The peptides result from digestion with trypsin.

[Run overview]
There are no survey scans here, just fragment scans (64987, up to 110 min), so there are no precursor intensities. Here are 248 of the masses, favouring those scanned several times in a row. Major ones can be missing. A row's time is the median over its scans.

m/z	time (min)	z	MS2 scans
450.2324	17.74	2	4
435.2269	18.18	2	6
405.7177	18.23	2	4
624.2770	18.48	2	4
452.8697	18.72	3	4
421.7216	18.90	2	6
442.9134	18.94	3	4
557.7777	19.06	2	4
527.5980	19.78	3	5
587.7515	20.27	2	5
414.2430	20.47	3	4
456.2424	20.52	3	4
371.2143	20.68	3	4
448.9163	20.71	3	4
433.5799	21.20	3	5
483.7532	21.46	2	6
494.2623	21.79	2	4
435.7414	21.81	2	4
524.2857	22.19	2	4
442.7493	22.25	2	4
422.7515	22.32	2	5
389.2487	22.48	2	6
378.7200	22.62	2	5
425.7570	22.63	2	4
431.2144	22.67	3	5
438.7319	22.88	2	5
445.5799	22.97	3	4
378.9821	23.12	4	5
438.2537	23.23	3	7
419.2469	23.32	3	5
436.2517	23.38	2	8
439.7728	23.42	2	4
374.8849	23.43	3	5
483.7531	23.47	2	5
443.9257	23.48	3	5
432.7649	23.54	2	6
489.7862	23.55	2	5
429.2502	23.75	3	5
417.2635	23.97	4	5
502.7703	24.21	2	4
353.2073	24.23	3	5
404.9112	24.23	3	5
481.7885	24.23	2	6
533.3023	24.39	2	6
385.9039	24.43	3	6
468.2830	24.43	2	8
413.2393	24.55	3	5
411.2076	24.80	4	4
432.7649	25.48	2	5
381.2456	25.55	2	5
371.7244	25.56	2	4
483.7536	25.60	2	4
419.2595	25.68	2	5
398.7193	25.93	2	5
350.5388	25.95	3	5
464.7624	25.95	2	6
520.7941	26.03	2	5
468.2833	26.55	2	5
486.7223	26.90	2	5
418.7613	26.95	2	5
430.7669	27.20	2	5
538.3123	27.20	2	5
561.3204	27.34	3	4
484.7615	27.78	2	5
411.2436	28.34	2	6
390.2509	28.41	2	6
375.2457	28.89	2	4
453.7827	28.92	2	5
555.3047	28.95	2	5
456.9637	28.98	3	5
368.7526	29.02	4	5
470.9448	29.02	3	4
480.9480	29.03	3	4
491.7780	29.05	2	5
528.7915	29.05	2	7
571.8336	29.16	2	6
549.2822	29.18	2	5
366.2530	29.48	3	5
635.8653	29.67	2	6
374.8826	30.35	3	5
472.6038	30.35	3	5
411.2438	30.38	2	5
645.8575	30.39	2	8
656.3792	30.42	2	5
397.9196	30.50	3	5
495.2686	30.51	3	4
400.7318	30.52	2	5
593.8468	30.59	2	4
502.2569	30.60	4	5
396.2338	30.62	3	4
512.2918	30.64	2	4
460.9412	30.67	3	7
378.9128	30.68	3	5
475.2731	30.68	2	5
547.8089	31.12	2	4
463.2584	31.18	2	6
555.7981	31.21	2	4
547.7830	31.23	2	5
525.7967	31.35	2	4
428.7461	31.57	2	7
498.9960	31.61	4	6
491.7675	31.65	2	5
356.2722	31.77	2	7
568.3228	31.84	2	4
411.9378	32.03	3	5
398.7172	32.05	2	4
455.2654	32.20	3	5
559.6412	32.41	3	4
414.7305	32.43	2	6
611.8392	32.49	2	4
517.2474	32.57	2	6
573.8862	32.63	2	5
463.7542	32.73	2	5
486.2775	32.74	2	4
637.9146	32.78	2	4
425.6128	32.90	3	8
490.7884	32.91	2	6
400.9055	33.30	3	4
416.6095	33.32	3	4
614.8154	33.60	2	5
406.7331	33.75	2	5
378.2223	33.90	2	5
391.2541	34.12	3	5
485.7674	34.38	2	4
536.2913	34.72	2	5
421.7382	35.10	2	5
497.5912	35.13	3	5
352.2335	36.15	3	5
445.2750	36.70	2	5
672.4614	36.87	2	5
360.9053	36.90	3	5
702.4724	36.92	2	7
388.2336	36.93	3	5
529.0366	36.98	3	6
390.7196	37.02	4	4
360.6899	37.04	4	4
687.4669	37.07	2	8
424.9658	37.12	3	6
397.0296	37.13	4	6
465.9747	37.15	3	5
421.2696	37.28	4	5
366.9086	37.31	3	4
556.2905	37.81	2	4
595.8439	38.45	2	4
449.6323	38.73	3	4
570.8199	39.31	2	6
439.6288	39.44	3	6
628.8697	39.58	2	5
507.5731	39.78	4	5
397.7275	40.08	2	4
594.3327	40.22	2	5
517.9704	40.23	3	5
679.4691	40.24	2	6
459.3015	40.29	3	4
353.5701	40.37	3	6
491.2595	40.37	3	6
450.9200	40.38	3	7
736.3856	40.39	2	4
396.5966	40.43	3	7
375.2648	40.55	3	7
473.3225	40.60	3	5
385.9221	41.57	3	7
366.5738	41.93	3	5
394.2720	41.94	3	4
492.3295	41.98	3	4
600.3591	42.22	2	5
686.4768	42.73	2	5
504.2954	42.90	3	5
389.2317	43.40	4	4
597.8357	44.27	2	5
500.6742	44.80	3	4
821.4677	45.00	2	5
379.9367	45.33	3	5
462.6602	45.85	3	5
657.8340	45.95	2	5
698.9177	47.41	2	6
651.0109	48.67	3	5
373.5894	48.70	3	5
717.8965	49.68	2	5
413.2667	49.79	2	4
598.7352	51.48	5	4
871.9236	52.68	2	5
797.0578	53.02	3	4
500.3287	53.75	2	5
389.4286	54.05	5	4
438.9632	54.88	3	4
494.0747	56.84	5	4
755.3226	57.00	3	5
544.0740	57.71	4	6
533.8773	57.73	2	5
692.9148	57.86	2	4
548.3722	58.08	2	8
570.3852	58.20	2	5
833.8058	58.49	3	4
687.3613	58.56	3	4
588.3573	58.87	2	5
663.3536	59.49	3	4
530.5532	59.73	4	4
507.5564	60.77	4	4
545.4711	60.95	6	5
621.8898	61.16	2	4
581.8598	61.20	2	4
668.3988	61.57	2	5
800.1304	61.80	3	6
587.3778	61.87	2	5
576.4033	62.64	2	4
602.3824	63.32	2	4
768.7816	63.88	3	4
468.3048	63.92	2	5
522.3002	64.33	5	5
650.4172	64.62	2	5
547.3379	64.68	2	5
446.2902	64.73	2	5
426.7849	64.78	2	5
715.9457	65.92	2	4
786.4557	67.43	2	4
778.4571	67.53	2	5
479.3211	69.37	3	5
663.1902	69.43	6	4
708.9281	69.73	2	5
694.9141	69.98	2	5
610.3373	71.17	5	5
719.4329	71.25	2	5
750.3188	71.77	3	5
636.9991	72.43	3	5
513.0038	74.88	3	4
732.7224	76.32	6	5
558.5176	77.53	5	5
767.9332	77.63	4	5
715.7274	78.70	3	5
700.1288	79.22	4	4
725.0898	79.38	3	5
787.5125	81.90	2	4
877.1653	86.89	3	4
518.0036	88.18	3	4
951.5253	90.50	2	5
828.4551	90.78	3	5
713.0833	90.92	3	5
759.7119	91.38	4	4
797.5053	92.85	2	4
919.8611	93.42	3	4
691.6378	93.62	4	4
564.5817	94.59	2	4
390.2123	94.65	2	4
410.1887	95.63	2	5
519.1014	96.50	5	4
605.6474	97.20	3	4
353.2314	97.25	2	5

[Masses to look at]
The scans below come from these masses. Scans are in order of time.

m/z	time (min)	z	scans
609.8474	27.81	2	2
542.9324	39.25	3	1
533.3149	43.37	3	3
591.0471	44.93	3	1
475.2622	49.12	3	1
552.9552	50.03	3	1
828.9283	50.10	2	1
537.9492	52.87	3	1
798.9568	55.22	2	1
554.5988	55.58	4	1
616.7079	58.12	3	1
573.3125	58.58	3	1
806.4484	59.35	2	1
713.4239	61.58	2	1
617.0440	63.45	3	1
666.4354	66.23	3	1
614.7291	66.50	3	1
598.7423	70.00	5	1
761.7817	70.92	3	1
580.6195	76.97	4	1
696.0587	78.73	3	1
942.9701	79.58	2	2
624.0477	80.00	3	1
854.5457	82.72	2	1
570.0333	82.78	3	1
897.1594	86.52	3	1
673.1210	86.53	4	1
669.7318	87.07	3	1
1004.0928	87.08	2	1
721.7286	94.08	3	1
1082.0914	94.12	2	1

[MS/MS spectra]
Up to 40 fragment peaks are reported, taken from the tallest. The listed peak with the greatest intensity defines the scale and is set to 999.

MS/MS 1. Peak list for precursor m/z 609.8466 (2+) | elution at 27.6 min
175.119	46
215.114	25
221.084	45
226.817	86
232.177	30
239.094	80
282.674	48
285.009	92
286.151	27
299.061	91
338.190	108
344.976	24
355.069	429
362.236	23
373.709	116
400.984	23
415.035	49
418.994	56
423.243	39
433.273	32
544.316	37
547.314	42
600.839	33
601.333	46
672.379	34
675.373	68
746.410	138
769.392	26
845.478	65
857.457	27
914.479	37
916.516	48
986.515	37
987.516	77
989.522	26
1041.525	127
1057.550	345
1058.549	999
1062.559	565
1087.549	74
Possible peptides:
1. (+304.21)-GANQAVAAGR (confidence 0.99)
Fragment annotation: y1 175.119 | y2-NH3 215.114 | y3-NH3 286.151 | b1 362.236 | b2 433.273 | y6 544.316 | b3 547.314 | p-H2O(2+) 600.839 | p-NH3(2+) 601.333 | y7 672.379 | b4 675.373 | b5 746.410 | y8-NH3 769.392 | b6 845.478 | y9 857.457 | b7 916.516

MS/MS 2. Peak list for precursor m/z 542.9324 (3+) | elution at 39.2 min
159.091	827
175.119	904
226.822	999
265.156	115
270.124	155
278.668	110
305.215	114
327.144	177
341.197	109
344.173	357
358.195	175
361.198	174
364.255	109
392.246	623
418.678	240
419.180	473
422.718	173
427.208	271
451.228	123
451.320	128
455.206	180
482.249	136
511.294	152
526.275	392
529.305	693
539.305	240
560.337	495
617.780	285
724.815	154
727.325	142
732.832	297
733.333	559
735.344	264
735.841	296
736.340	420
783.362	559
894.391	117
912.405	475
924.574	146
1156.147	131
Possible peptides:
1. (+304.21)-SHWEGYETGTR (confidence 0.99)
Fragment annotation: W immonium 159.091 | y1 175.119 | b2(2+) 265.156 | cleaved tag 305.215 | b3(2+) 358.195 | a1 364.255 | b1 392.246 | b4(2+) 422.718 | b5(2+) 451.228 | b2-H2O 511.294 | b2 529.305 | y7 783.362 | y8-H2O 894.391 | y8 912.405

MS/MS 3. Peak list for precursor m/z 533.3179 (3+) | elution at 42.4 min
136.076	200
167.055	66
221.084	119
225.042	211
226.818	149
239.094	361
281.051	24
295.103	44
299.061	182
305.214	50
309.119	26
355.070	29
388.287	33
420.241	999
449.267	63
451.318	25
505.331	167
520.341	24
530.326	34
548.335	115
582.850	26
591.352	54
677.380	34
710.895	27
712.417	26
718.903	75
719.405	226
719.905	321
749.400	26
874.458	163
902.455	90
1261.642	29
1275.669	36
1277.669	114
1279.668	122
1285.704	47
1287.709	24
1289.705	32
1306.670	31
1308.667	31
Possible peptides:
1. (+304.21)-DLSEK(+304.21)IER (confidence 0.55)
2. (+304.21)-ESVEK(+304.21)IER (confidence 0.05)
More than one sequence is compatible with the scan.
Fragment annotation under the best match: cleaved tag 305.214 | b1 420.241 | a2 505.331 | b5-NH3(2+) 582.850 | b5(2+) 591.352 | b7(2+) 712.417 | b4 749.400

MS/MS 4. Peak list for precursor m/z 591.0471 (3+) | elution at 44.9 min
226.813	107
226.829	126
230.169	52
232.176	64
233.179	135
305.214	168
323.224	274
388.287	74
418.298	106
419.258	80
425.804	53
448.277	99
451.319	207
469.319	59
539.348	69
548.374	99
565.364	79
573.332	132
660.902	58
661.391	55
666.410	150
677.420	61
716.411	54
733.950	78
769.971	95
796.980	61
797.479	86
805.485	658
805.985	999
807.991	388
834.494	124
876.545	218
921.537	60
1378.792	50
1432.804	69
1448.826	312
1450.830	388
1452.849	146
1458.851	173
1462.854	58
Possible peptides:
1. (+304.21)-IK(+304.21)SPSAQK(+304.21) (confidence 0.90)
Fragment annotation: cleaved tag 305.214 | b1 418.298 | b2(2+) 425.804 | y1 451.319 | b3(2+) 469.319 | y7(2+) 677.420 | y5 834.494 | y6 921.537

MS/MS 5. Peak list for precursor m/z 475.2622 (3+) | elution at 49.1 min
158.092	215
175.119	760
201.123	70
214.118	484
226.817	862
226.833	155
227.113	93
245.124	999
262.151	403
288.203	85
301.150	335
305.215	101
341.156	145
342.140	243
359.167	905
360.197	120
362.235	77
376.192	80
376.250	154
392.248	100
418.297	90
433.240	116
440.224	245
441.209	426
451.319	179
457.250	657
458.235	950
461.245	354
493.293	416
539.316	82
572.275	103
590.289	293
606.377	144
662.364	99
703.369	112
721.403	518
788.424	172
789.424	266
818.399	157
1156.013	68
Possible peptides:
1. (+304.21)-STLDLETGQR (confidence 0.99)
Fragment annotation: y1-NH3 158.092 | y1 175.119 | cleaved tag 305.215 | y3 360.197 | b1 392.248 | y4 461.245 | b2 493.293 | y5-H2O 572.275 | y5 590.289 | b3 606.377 | y6 703.369 | b4 721.403 | y7 818.399

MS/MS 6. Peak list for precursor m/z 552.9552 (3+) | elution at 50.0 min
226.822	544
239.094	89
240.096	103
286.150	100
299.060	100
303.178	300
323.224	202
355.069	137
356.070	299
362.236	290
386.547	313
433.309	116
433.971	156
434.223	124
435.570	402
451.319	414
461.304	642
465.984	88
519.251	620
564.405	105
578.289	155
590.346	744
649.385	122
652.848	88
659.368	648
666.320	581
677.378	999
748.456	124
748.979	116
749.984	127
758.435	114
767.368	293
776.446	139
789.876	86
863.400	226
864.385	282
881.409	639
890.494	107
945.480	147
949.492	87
Possible peptides:
1. (+304.21)-GVESVNTFSEQR (confidence 0.99)
Fragment annotation: y2-NH3 286.150 | y2 303.178 | b1 362.236 | a2 433.309 | b2 461.304 | y4 519.251 | b3 590.346 | a4 649.385 | b4-H2O 659.368 | y5 666.320 | b4 677.378 | a5 748.456 | b5-H2O 758.435 | y6 767.368 | b5 776.446 | y7-H2O 863.400 | y7-NH3 864.385 | y7 881.409 | b6 890.494

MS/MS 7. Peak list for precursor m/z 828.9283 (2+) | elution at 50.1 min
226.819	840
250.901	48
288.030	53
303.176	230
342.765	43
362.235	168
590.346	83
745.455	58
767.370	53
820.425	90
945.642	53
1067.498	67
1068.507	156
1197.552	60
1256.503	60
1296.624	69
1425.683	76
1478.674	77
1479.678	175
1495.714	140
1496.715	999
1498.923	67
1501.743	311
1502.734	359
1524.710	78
Same neutral mass as scan 6, at another charge and at about the same time. Recurring here: scan 6's b1, b3, y2 and y6.
Possible peptides:
1. (+304.21)-GVESVNTFSEQR (confidence 0.90)
Fragment annotation: y2 303.176 | b1 362.235 | b3 590.346 | y6 767.370 | y9 1067.498

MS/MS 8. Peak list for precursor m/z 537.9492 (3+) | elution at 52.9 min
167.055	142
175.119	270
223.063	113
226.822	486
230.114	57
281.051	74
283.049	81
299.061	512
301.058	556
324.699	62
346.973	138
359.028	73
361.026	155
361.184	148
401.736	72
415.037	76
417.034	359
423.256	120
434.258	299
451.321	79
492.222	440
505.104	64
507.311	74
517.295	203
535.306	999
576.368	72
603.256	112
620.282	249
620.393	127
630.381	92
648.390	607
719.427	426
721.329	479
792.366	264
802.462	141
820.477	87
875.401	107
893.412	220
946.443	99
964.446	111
Possible peptides:
1. (+304.21)-ETIATATQMADR (confidence 0.99)
Fragment annotation: y1 175.119 | internal TQ 230.114 | y3 361.184 | b1 434.258 | y4 492.222 | a2 507.311 | b2-H2O 517.295 | b2 535.306 | y5-NH3 603.256 | y5 620.282 | a3 620.393 | b3-H2O 630.381 | b3 648.390 | b4 719.427 | y6 721.329 | y7 792.366 | b5-H2O 802.462 | b5 820.477 | y8-H2O 875.401 | y8 893.412 | y9-H2O 946.443 | y9 964.446

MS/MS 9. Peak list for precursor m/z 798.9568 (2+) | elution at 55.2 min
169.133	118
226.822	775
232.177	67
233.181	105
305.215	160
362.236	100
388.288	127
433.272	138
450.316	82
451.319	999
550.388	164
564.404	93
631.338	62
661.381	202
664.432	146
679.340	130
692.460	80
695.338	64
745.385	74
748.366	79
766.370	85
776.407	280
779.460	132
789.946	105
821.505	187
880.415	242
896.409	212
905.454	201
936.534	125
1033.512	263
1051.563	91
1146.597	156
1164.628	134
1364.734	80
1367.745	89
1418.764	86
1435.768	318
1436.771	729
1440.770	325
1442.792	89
Possible peptides:
1. (+304.21)-GALDDEQLK(+304.21) (confidence 0.99)
Fragment annotation: cleaved tag 305.215 | b1 362.236 | b2 433.272 | y1 451.319 | y2 564.404 | b4 661.381 | y3 692.460 | b5 776.407 | p-H2O(2+) 789.946 | y4 821.505 | b6 905.454 | y5 936.534 | b7 1033.512 | y6 1051.563 | b8 1146.597

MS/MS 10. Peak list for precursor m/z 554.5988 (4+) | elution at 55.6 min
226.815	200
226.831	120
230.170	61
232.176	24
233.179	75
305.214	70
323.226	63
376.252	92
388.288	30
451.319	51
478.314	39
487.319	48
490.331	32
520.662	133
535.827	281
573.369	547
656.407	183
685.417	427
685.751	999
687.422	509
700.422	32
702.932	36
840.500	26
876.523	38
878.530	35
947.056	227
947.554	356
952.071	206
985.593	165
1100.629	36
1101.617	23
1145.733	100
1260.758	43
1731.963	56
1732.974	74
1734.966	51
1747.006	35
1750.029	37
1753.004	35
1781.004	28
Possible peptides:
1. (+304.21)-AFK(+304.21)N(+0.98)GK(+304.21)PATVLR (confidence 0.65)
Fragment annotation: cleaved tag 305.214 | b1 376.252 | b3(2+) 478.314 | b6(3+) 520.662 | b4(2+) 535.827 | y8(2+) 573.369 | y6 656.407 | y8 1145.733 | y9 1260.758

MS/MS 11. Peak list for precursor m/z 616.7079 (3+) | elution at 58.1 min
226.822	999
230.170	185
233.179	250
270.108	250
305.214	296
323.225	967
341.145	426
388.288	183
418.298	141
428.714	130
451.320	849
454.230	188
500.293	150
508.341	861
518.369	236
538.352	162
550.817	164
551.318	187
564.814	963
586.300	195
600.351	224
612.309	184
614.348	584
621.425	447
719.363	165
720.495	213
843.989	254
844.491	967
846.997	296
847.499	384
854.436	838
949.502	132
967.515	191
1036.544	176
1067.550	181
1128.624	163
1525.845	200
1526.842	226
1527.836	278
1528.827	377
Possible peptides:
1. (+304.21)-DNPSPLTVVLGK(+304.21) (confidence 0.90)
Fragment annotation: cleaved tag 305.214 | y1 451.320 | y2 508.341 | y3 621.425 | y4 720.495 | b8 1128.624

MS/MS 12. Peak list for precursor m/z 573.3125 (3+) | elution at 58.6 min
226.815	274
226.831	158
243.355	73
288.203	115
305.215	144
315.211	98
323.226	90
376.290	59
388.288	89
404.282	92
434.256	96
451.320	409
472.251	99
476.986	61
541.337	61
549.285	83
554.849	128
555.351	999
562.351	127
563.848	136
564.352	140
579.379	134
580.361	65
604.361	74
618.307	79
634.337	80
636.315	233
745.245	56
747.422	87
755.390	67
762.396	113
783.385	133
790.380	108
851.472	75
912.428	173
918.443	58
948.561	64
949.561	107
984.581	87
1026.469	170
Possible peptides:
1. (+304.21)-EDSFENLQK(+304.21) (confidence 0.99)
Fragment annotation: cleaved tag 305.215 | b1 434.256 | y1 451.320 | b2 549.285 | y2-NH3 562.351 | y2 579.379 | b3-H2O 618.307 | b3 636.315 | a4 755.390 | b4 783.385 | b5 912.428 | b6 1026.469

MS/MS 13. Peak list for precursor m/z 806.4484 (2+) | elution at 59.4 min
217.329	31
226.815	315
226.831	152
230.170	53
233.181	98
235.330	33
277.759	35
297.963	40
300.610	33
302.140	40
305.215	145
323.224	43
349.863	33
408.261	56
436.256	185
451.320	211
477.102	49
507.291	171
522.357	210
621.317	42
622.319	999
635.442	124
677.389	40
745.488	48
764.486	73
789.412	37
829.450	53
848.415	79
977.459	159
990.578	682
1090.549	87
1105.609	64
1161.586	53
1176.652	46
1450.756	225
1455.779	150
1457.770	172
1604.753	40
Possible peptides:
1. (+304.21)-MADPEEIAK(+304.21) (confidence 0.99)
Fragment annotation: cleaved tag 305.215 | a1 408.261 | b1 436.256 | y1 451.320 | b2 507.291 | y2 522.357 | b3 622.319 | y3 635.442 | y4 764.486 | b5 848.415 | b6 977.459 | y6 990.578 | b7 1090.549 | y7 1105.609 | b8 1161.586 | y8 1176.652

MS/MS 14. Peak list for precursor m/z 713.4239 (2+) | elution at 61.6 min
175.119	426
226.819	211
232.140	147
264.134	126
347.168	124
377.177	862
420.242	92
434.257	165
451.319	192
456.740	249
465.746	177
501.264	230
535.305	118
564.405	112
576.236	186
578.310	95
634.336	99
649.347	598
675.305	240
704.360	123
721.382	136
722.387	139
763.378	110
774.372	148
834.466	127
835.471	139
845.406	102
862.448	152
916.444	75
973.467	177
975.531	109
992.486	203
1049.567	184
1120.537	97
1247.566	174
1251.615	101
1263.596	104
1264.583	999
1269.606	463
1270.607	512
Possible peptides:
1. (+304.21)-DVDEVLK(+304.21) (confidence 0.90)
Fragment annotation: b1 420.242 | y1 451.319 | y2 564.405 | b3 634.336 | b4 763.378 | b5 862.448 | b6 975.531

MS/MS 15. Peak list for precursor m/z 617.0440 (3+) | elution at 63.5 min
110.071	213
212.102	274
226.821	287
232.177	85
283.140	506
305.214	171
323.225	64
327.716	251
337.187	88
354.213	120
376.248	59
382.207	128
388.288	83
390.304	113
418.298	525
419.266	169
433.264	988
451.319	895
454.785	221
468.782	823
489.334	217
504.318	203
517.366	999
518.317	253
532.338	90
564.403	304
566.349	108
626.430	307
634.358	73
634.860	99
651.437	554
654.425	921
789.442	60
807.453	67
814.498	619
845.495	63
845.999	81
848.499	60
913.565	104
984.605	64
Possible peptides:
1. (+304.21)-LVHPNAVYSIK(+304.21) (confidence 0.99)
Fragment annotation: H immonium 110.071 | internal PN 212.102 | internal PNA 283.140 | cleaved tag 305.214 | b3(2+) 327.716 | internal PNAV 382.207 | a1 390.304 | b1 418.298 | b5(2+) 433.264 | y1 451.319 | b6(2+) 468.782 | b2 517.366 | b7(2+) 518.317 | y2 564.403 | a3 626.430 | b9-H2O(2+) 634.358 | b9-H2O(2+) iso1 634.860 | y3 651.437 | b3 654.425 | y4 814.498 | b5-NH3 848.499 | y5 913.565 | y6 984.605

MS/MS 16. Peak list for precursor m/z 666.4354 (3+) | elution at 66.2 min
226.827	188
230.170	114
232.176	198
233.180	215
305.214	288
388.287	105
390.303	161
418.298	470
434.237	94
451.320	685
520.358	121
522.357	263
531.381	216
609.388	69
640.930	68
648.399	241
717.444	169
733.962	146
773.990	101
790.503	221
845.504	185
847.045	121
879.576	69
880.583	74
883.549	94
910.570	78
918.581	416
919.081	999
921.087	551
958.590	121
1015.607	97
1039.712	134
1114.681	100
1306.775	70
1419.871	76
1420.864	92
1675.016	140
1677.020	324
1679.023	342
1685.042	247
Possible peptides:
1. (+304.21)-IIEVINAGK(+304.21)K(+304.21) (confidence 0.50)
2. (+304.21)-ILLNEK(+304.21)LNK(+304.21) (confidence 0.10)
More than one sequence is compatible with the scan.
Fragment annotation under the best match: cleaved tag 305.214 | a1 390.303 | b1 418.298 | y1 451.320 | b2 531.381 | y8(2+) 733.962 | b9(2+) 773.990 | y9(2+) 790.503 | b8 1114.681

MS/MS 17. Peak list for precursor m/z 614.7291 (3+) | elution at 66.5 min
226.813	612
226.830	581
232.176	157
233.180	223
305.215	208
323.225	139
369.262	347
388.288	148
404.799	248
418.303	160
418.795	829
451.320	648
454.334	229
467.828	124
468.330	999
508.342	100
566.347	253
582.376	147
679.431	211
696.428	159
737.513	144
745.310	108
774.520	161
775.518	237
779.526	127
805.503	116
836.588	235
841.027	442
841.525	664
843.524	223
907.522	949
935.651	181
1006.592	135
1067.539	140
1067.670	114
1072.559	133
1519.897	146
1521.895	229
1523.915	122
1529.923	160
Possible peptides:
1. (+304.21)-K(+304.21)VVPMLDK(+304.21) (confidence 0.99)
Fragment annotation: cleaved tag 305.215 | b1(2+) 369.262 | b2(2+) 418.795 | y1 451.320 | b3(2+) 468.330 | b4-NH3(2+) 508.342 | y2 566.347 | b5(2+) 582.376 | y3 679.431 | b7(2+) 696.428 | b1 737.513 | b2 836.588 | y5 907.522 | b3 935.651 | y6 1006.592

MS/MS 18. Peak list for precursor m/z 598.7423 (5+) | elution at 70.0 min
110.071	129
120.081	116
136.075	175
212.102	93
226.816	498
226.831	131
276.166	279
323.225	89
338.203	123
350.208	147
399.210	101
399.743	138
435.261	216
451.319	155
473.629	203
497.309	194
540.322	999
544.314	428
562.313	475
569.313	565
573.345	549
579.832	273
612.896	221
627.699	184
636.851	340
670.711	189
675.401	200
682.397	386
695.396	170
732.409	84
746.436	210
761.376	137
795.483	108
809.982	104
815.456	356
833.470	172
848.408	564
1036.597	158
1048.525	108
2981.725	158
Possible peptides:
1. (+304.21)-GK(+304.21)LFLGHGAEVYEGQIIGIHSR (confidence 0.99)
Fragment annotation: H immonium 110.071 | F immonium 120.081 | Y immonium 136.075 | y3 399.210 | b8(3+) 473.629 | b9(3+) 497.309 | b10(3+) 540.322 | y5 569.313 | b11(3+) 573.345 | b6(2+) 612.896 | b12(3+) 627.699 | b13(3+) 670.711 | y6 682.397 | b15(3+) 732.409 | y7 795.483 | b10(2+) 809.982
Likely also present: (+304.21)-QELASISQELDTR, charge 3, m/z 598.66; its peaks: y2 276.166 | b2 562.313 | b3 675.401 | b4 746.436 | y6 761.376 | b5 833.470 | y7 848.408 | y9 1048.525

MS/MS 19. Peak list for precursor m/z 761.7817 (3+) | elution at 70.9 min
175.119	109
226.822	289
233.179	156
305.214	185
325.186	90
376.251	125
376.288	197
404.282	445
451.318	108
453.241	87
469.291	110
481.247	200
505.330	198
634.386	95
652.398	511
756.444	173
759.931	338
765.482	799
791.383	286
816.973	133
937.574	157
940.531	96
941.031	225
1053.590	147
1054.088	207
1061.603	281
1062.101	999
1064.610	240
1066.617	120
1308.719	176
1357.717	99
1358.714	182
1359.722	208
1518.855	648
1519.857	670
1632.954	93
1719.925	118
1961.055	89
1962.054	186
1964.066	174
Possible peptides:
1. (+304.21)-VTFLPINQESAATK(+304.21)R (confidence 0.99)
Fragment annotation: y1 175.119 | cleaved tag 305.214 | internal PIN 325.186 | a1 376.288 | b1 404.282 | y6(2+) 469.291 | b2 505.330 | b3-H2O 634.386 | b3 652.398 | y11(2+) 759.931 | b4 765.482 | y6 937.574 | y14(2+) 940.531 | y7 1066.617 | y9 1308.719 | y11 1518.855 | y11 iso1 1519.857

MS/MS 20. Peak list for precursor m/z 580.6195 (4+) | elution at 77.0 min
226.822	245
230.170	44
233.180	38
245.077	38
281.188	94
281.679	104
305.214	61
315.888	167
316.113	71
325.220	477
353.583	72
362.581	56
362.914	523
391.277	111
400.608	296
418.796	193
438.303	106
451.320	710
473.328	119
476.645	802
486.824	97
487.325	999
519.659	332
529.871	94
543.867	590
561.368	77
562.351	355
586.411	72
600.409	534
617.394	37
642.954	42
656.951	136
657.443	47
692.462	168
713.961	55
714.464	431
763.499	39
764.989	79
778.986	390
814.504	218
Possible peptides:
1. (+304.21)-K(+304.21)VHLLLDEALQK(+304.21) (confidence 0.99)
Fragment annotation: internal DE 245.077 | y2-NH3(2+) 281.679 | cleaved tag 305.214 | internal DEA 316.113 | b3(3+) 325.220 | b4(3+) 362.914 | b5(3+) 400.608 | b2(2+) 418.796 | b6(3+) 438.303 | y1 451.320 | b7(3+) 476.645 | b3(2+) 487.325 | b8(3+) 519.659 | b4(2+) 543.867 | y2-H2O 561.368 | y2-NH3 562.351 | b5(2+) 600.409 | b6(2+) 656.951 | y3 692.462 | b7(2+) 714.464 | y4 763.499 | b8(2+) 778.986 | b9(2+) 814.504

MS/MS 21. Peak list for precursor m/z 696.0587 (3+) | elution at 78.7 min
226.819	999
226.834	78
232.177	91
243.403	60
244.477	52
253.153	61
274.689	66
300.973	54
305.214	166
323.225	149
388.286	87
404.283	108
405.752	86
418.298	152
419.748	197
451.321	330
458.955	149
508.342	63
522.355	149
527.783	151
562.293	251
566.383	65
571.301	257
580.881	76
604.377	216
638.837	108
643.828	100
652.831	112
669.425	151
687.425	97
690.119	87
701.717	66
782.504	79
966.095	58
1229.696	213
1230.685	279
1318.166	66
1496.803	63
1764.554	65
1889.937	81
Possible peptides:
1. (+304.21)-LWPHSESYIFAK(+304.21) (confidence 0.99)
Fragment annotation: cleaved tag 305.214 | b1 418.298 | b4(2+) 419.748 | y1 451.321 | y2 522.355 | b6(2+) 527.783 | b7-H2O(2+) 562.293 | b7(2+) 571.301 | b2 604.377 | b8-H2O(2+) 643.828 | b8(2+) 652.831 | y3 669.425 | y4 782.504

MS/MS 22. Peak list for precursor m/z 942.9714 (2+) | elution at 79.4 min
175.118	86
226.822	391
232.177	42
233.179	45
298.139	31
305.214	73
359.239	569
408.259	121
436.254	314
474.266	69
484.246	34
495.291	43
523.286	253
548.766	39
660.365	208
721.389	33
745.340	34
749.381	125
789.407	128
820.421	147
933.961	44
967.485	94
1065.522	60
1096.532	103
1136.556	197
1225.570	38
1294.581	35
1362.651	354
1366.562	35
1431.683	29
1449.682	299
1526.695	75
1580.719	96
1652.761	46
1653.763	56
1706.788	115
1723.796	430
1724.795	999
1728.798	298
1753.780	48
Possible peptides:
1. (+304.21)-MSPEAFEESVDAIR (confidence 0.99)
Fragment annotation: y1 175.118 | internal PEA 298.139 | cleaved tag 305.214 | y3 359.239 | a1 408.259 | b1 436.254 | y4 474.266 | a2 495.291 | b2 523.286 | y6 660.365 | a4 721.389 | b4 749.381 | y7 789.407 | b5 820.421 | p-H2O(2+) 933.961 | b6 967.485 | y9 1065.522 | b7 1096.532 | y10 1136.556 | b8 1225.570 | b9-H2O 1294.581 | y12 1362.651 | y13-H2O 1431.683 | y13 1449.682 | b11 1526.695

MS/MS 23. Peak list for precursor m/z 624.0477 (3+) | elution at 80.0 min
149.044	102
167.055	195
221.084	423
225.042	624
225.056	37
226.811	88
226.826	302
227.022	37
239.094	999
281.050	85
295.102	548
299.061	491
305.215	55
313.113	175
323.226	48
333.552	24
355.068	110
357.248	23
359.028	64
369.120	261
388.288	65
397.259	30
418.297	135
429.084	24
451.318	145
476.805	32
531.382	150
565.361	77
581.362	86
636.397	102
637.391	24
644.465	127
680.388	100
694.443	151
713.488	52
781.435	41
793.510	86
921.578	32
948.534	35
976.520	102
Possible peptides:
1. (+304.21)-LYIVQVDVGQK(+304.21) (confidence 0.90)
Fragment annotation: cleaved tag 305.215 | b1 418.297 | y1 451.318 | b2 581.362 | y3 636.397 | b3 694.443 | b4 793.510 | b5 921.578

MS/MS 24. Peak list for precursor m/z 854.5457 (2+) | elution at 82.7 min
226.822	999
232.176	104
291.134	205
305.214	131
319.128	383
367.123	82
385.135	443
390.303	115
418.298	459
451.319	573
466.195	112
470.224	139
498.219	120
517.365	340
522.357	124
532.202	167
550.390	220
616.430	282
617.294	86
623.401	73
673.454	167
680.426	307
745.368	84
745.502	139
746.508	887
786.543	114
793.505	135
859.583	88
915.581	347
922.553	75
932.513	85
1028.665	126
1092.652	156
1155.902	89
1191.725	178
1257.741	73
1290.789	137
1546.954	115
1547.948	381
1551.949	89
Possible peptides:
1. (+304.21)-LVVGLEIGTAK(+304.21) (confidence 0.99)
Fragment annotation: cleaved tag 305.214 | a1 390.303 | b1 418.298 | y1 451.319 | b2 517.365 | y2 522.357 | b3 616.430 | y3 623.401 | b4 673.454 | y4 680.426 | b5 786.543 | y5 793.505 | b6 915.581 | y6 922.553 | b7 1028.665 | y8 1092.652 | y9 1191.725 | y10 1290.789

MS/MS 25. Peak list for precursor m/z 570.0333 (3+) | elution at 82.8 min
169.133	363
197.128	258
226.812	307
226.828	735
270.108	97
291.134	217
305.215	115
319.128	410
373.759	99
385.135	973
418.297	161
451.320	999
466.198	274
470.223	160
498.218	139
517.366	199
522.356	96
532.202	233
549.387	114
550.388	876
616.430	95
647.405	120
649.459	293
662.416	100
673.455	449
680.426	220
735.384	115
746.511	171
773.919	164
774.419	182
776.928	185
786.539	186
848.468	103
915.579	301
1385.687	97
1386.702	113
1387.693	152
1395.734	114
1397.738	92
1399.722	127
Same neutral mass as scan 24, in a different charge state and at about the same time. Shared peaks include that scan's b2, b3, b4, b5, b6, y1, y2 and y4.
Possible peptides:
1. (+304.21)-LVVGLEIGTAK(+304.21) (confidence 0.99)
Fragment annotation: cleaved tag 305.215 | b1 418.297 | y1 451.320 | b2 517.366 | y2 522.356 | b3 616.430 | y4-H2O 662.416 | b4 673.455 | y4 680.426 | b5 786.539 | b6 915.579

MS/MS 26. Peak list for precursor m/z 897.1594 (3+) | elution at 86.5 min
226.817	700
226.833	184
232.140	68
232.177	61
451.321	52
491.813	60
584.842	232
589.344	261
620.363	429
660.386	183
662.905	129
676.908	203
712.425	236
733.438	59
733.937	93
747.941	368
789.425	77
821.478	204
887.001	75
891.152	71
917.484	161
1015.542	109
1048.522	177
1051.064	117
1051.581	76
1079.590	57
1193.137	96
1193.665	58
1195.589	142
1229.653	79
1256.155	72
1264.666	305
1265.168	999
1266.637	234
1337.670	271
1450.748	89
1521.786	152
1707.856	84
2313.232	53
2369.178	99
Possible peptides:
1. (+304.21)-GTSK(+304.21)GEAIAAFMQEAPFIGR (confidence 0.99)
Fragment annotation: y2 232.140 | b4(2+) 491.813 | b6(2+) 584.842 | y5 589.344 | b7(2+) 620.363 | y6 660.386 | b8(2+) 676.908 | b9(2+) 712.425 | b10(2+) 747.941 | y7 789.425 | b11(2+) 821.478 | b12(2+) 887.001 | p-H2O(3+) 891.152 | y8 917.484 | b14(2+) 1015.542 | y9 1048.522 | b15(2+) 1051.064 | y10 1195.589 | b18(2+) 1229.653 | y11 1266.637 | y12 1337.670 | y13 1450.748 | y14 1521.786 | y16 1707.856

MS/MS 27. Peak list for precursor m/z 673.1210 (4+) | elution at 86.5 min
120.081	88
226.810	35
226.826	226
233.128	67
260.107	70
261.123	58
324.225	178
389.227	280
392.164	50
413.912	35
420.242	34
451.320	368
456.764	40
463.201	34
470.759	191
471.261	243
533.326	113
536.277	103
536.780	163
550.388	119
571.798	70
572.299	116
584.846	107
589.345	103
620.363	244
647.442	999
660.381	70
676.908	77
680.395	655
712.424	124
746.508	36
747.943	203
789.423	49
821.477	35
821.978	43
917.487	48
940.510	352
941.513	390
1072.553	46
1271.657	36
Same neutral mass as scan 26, in a different charge state and at about the same time. Recurring here: scan 26's b8(2+), b9(2+), b10(2+), b11(2+), y5, y6, y7 and y8.
Possible peptides:
1. (+304.21)-GTSK(+304.21)GEAIAAFMQEAPFIGR (confidence 0.99)
Fragment annotation: F immonium 120.081 | b6(2+) 584.846 | y5 589.345 | b7(2+) 620.363 | y6 660.381 | b8(2+) 676.908 | b9(2+) 712.424 | b10(2+) 747.943 | y7 789.423 | b11(2+) 821.477 | b11(2+) iso1 821.978 | y8 917.487
Likely also present: (+304.21)-DLFPYMAGAVPVK(+304.21), charge 3, m/z 672.72; its peaks: y1 451.320 | b2 533.326 | y2 550.388 | y3 647.442 | b3 680.395 | y4 746.508 | b5 940.510

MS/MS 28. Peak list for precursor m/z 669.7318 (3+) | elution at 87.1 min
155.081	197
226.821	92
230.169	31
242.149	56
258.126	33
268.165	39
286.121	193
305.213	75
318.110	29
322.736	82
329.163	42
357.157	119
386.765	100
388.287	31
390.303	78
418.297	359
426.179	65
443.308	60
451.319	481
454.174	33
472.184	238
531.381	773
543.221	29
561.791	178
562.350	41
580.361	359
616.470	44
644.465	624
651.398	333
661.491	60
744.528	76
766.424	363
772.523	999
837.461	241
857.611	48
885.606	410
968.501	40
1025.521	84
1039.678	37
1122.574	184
Possible peptides:
1. (+304.21)-ILIQLPGMADAEK(+304.21) (confidence 0.99)
Fragment annotation: internal PG 155.081 | internal IQ 242.149 | internal LPG 268.165 | internal PGM 286.121 | cleaved tag 305.213 | internal MAD 318.110 | internal PGMA 357.157 | a1 390.303 | b1 418.297 | y1 451.319 | internal PGMAD 472.184 | b2 531.381 | internal PGMADA 543.221 | y8(2+) 561.791 | y2-H2O 562.350 | y2 580.361 | a3 616.470 | b3 644.465 | y3 651.398 | a4 744.528 | y4 766.424 | b4 772.523 | y5 837.461 | a5 857.611 | b5 885.606 | y6 968.501 | y7 1025.521 | b7 1039.678 | y8 1122.574

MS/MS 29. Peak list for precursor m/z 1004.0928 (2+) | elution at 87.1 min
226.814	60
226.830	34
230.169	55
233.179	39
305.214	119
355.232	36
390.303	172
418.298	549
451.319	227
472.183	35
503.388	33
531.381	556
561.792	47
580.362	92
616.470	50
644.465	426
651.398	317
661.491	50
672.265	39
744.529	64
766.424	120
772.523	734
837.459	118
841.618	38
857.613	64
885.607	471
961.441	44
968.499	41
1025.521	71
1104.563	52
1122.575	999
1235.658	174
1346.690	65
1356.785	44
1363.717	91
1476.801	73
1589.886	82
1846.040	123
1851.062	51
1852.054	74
Same neutral mass as scan 28, at another charge and at about the same time. The peaks in common include that scan's y2, y3, y4, y5, y6, y7, y8 and y8(2+).
Possible peptides:
1. (+304.21)-ILIQLPGMADAEK(+304.21) (confidence 0.99)
Fragment annotation: cleaved tag 305.214 | internal LIQ 355.232 | a1 390.303 | b1 418.298 | y1 451.319 | internal PGMAD 472.183 | a2 503.388 | b2 531.381 | y8(2+) 561.792 | y2 580.362 | a3 616.470 | b3 644.465 | y3 651.398 | a4 744.529 | y4 766.424 | b4 772.523 | y5 837.459 | a5 857.613 | b5 885.607 | y6 968.499 | y7 1025.521 | y8-H2O 1104.563 | y8 1122.575 | y9 1235.658 | y10-NH3 1346.690 | b10 1356.785 | y10 1363.717 | y11 1476.801 | y12 1589.886

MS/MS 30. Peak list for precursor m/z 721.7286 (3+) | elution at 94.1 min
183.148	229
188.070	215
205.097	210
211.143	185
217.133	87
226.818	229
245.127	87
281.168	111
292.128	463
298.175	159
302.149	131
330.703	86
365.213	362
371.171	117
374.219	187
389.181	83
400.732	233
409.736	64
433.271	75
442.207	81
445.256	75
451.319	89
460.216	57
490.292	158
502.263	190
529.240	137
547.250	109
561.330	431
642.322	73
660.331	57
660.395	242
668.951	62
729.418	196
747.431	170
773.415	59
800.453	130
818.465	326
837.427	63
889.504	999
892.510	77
Possible peptides:
1. (+304.21)-QGAVSAAPFGSASILPISW (confidence 0.99)
Fragment annotation: internal LP-CO 183.148 | y1 205.097 | internal LP 211.143 | internal PF-CO 217.133 | internal PF 245.127 | y2 292.128 | internal PIS 298.175 | internal PFG 302.149 | internal PFGS 389.181 | b1 433.271 | internal PFGSA 460.216 | b2 490.292 | y4 502.263 | internal PFGSAS 547.250 | b3 561.330 | b4 660.395 | b5-H2O 729.418 | b5 747.431 | b6-H2O 800.453 | b6 818.465 | b7 889.504

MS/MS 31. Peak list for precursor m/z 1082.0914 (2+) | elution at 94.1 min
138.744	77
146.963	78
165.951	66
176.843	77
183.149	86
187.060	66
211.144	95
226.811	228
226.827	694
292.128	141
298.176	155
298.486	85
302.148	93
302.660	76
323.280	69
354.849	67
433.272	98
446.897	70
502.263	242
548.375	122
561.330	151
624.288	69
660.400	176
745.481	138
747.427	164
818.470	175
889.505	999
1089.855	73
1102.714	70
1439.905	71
Same neutral mass as scan 30, at another charge and at about the same time. Shared peaks include scan 30's b1, b3, b4, b5, b6, b7, y2 and y4.
Possible peptides:
1. (+304.21)-QGAVSAAPFGSASILPISW (confidence 0.90)
Fragment annotation: internal LP-CO 183.149 | internal LP 211.144 | y2 292.128 | internal PIS 298.176 | internal PFG 302.148 | b1 433.272 | y4 502.263 | b3 561.330 | b4 660.400 | b5 747.427 | b6 818.470 | b7 889.505

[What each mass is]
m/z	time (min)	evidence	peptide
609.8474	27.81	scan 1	(+304.21)-GANQAVAAGR
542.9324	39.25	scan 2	(+304.21)-SHWEGYETGTR
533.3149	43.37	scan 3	(+304.21)-DLSEK(+304.21)IER (uncertain)
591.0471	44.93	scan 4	(+304.21)-IK(+304.21)SPSAQK(+304.21)
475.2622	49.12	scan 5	(+304.21)-STLDLETGQR
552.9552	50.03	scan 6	(+304.21)-GVESVNTFSEQR
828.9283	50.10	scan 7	(+304.21)-GVESVNTFSEQR
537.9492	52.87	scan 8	(+304.21)-ETIATATQMADR
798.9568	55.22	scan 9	(+304.21)-GALDDEQLK(+304.21)
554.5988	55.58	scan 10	(+304.21)-AFK(+304.21)N(+0.98)GK(+304.21)PATVLR (uncertain)
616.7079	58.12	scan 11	(+304.21)-DNPSPLTVVLGK(+304.21)
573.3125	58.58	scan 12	(+304.21)-EDSFENLQK(+304.21)
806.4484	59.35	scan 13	(+304.21)-MADPEEIAK(+304.21)
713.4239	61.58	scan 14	(+304.21)-DVDEVLK(+304.21)
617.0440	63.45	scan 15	(+304.21)-LVHPNAVYSIK(+304.21)
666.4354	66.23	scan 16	(+304.21)-IIEVINAGK(+304.21)K(+304.21) (only a guess)
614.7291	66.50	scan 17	(+304.21)-K(+304.21)VVPMLDK(+304.21)
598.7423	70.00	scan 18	(+304.21)-GK(+304.21)LFLGHGAEVYEGQIIGIHSR
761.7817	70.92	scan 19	(+304.21)-VTFLPINQESAATK(+304.21)R
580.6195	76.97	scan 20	(+304.21)-K(+304.21)VHLLLDEALQK(+304.21)
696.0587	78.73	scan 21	(+304.21)-LWPHSESYIFAK(+304.21)
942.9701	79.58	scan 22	(+304.21)-MSPEAFEESVDAIR
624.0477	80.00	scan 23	(+304.21)-LYIVQVDVGQK(+304.21)
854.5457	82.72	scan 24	(+304.21)-LVVGLEIGTAK(+304.21)
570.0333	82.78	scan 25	(+304.21)-LVVGLEIGTAK(+304.21)
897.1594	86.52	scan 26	(+304.21)-GTSK(+304.21)GEAIAAFMQEAPFIGR
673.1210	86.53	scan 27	(+304.21)-GTSK(+304.21)GEAIAAFMQEAPFIGR
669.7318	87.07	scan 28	(+304.21)-ILIQLPGMADAEK(+304.21)
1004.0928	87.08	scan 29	(+304.21)-ILIQLPGMADAEK(+304.21)
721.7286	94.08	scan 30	(+304.21)-QGAVSAAPFGSASILPISW
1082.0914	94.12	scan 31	(+304.21)-QGAVSAAPFGSASILPISW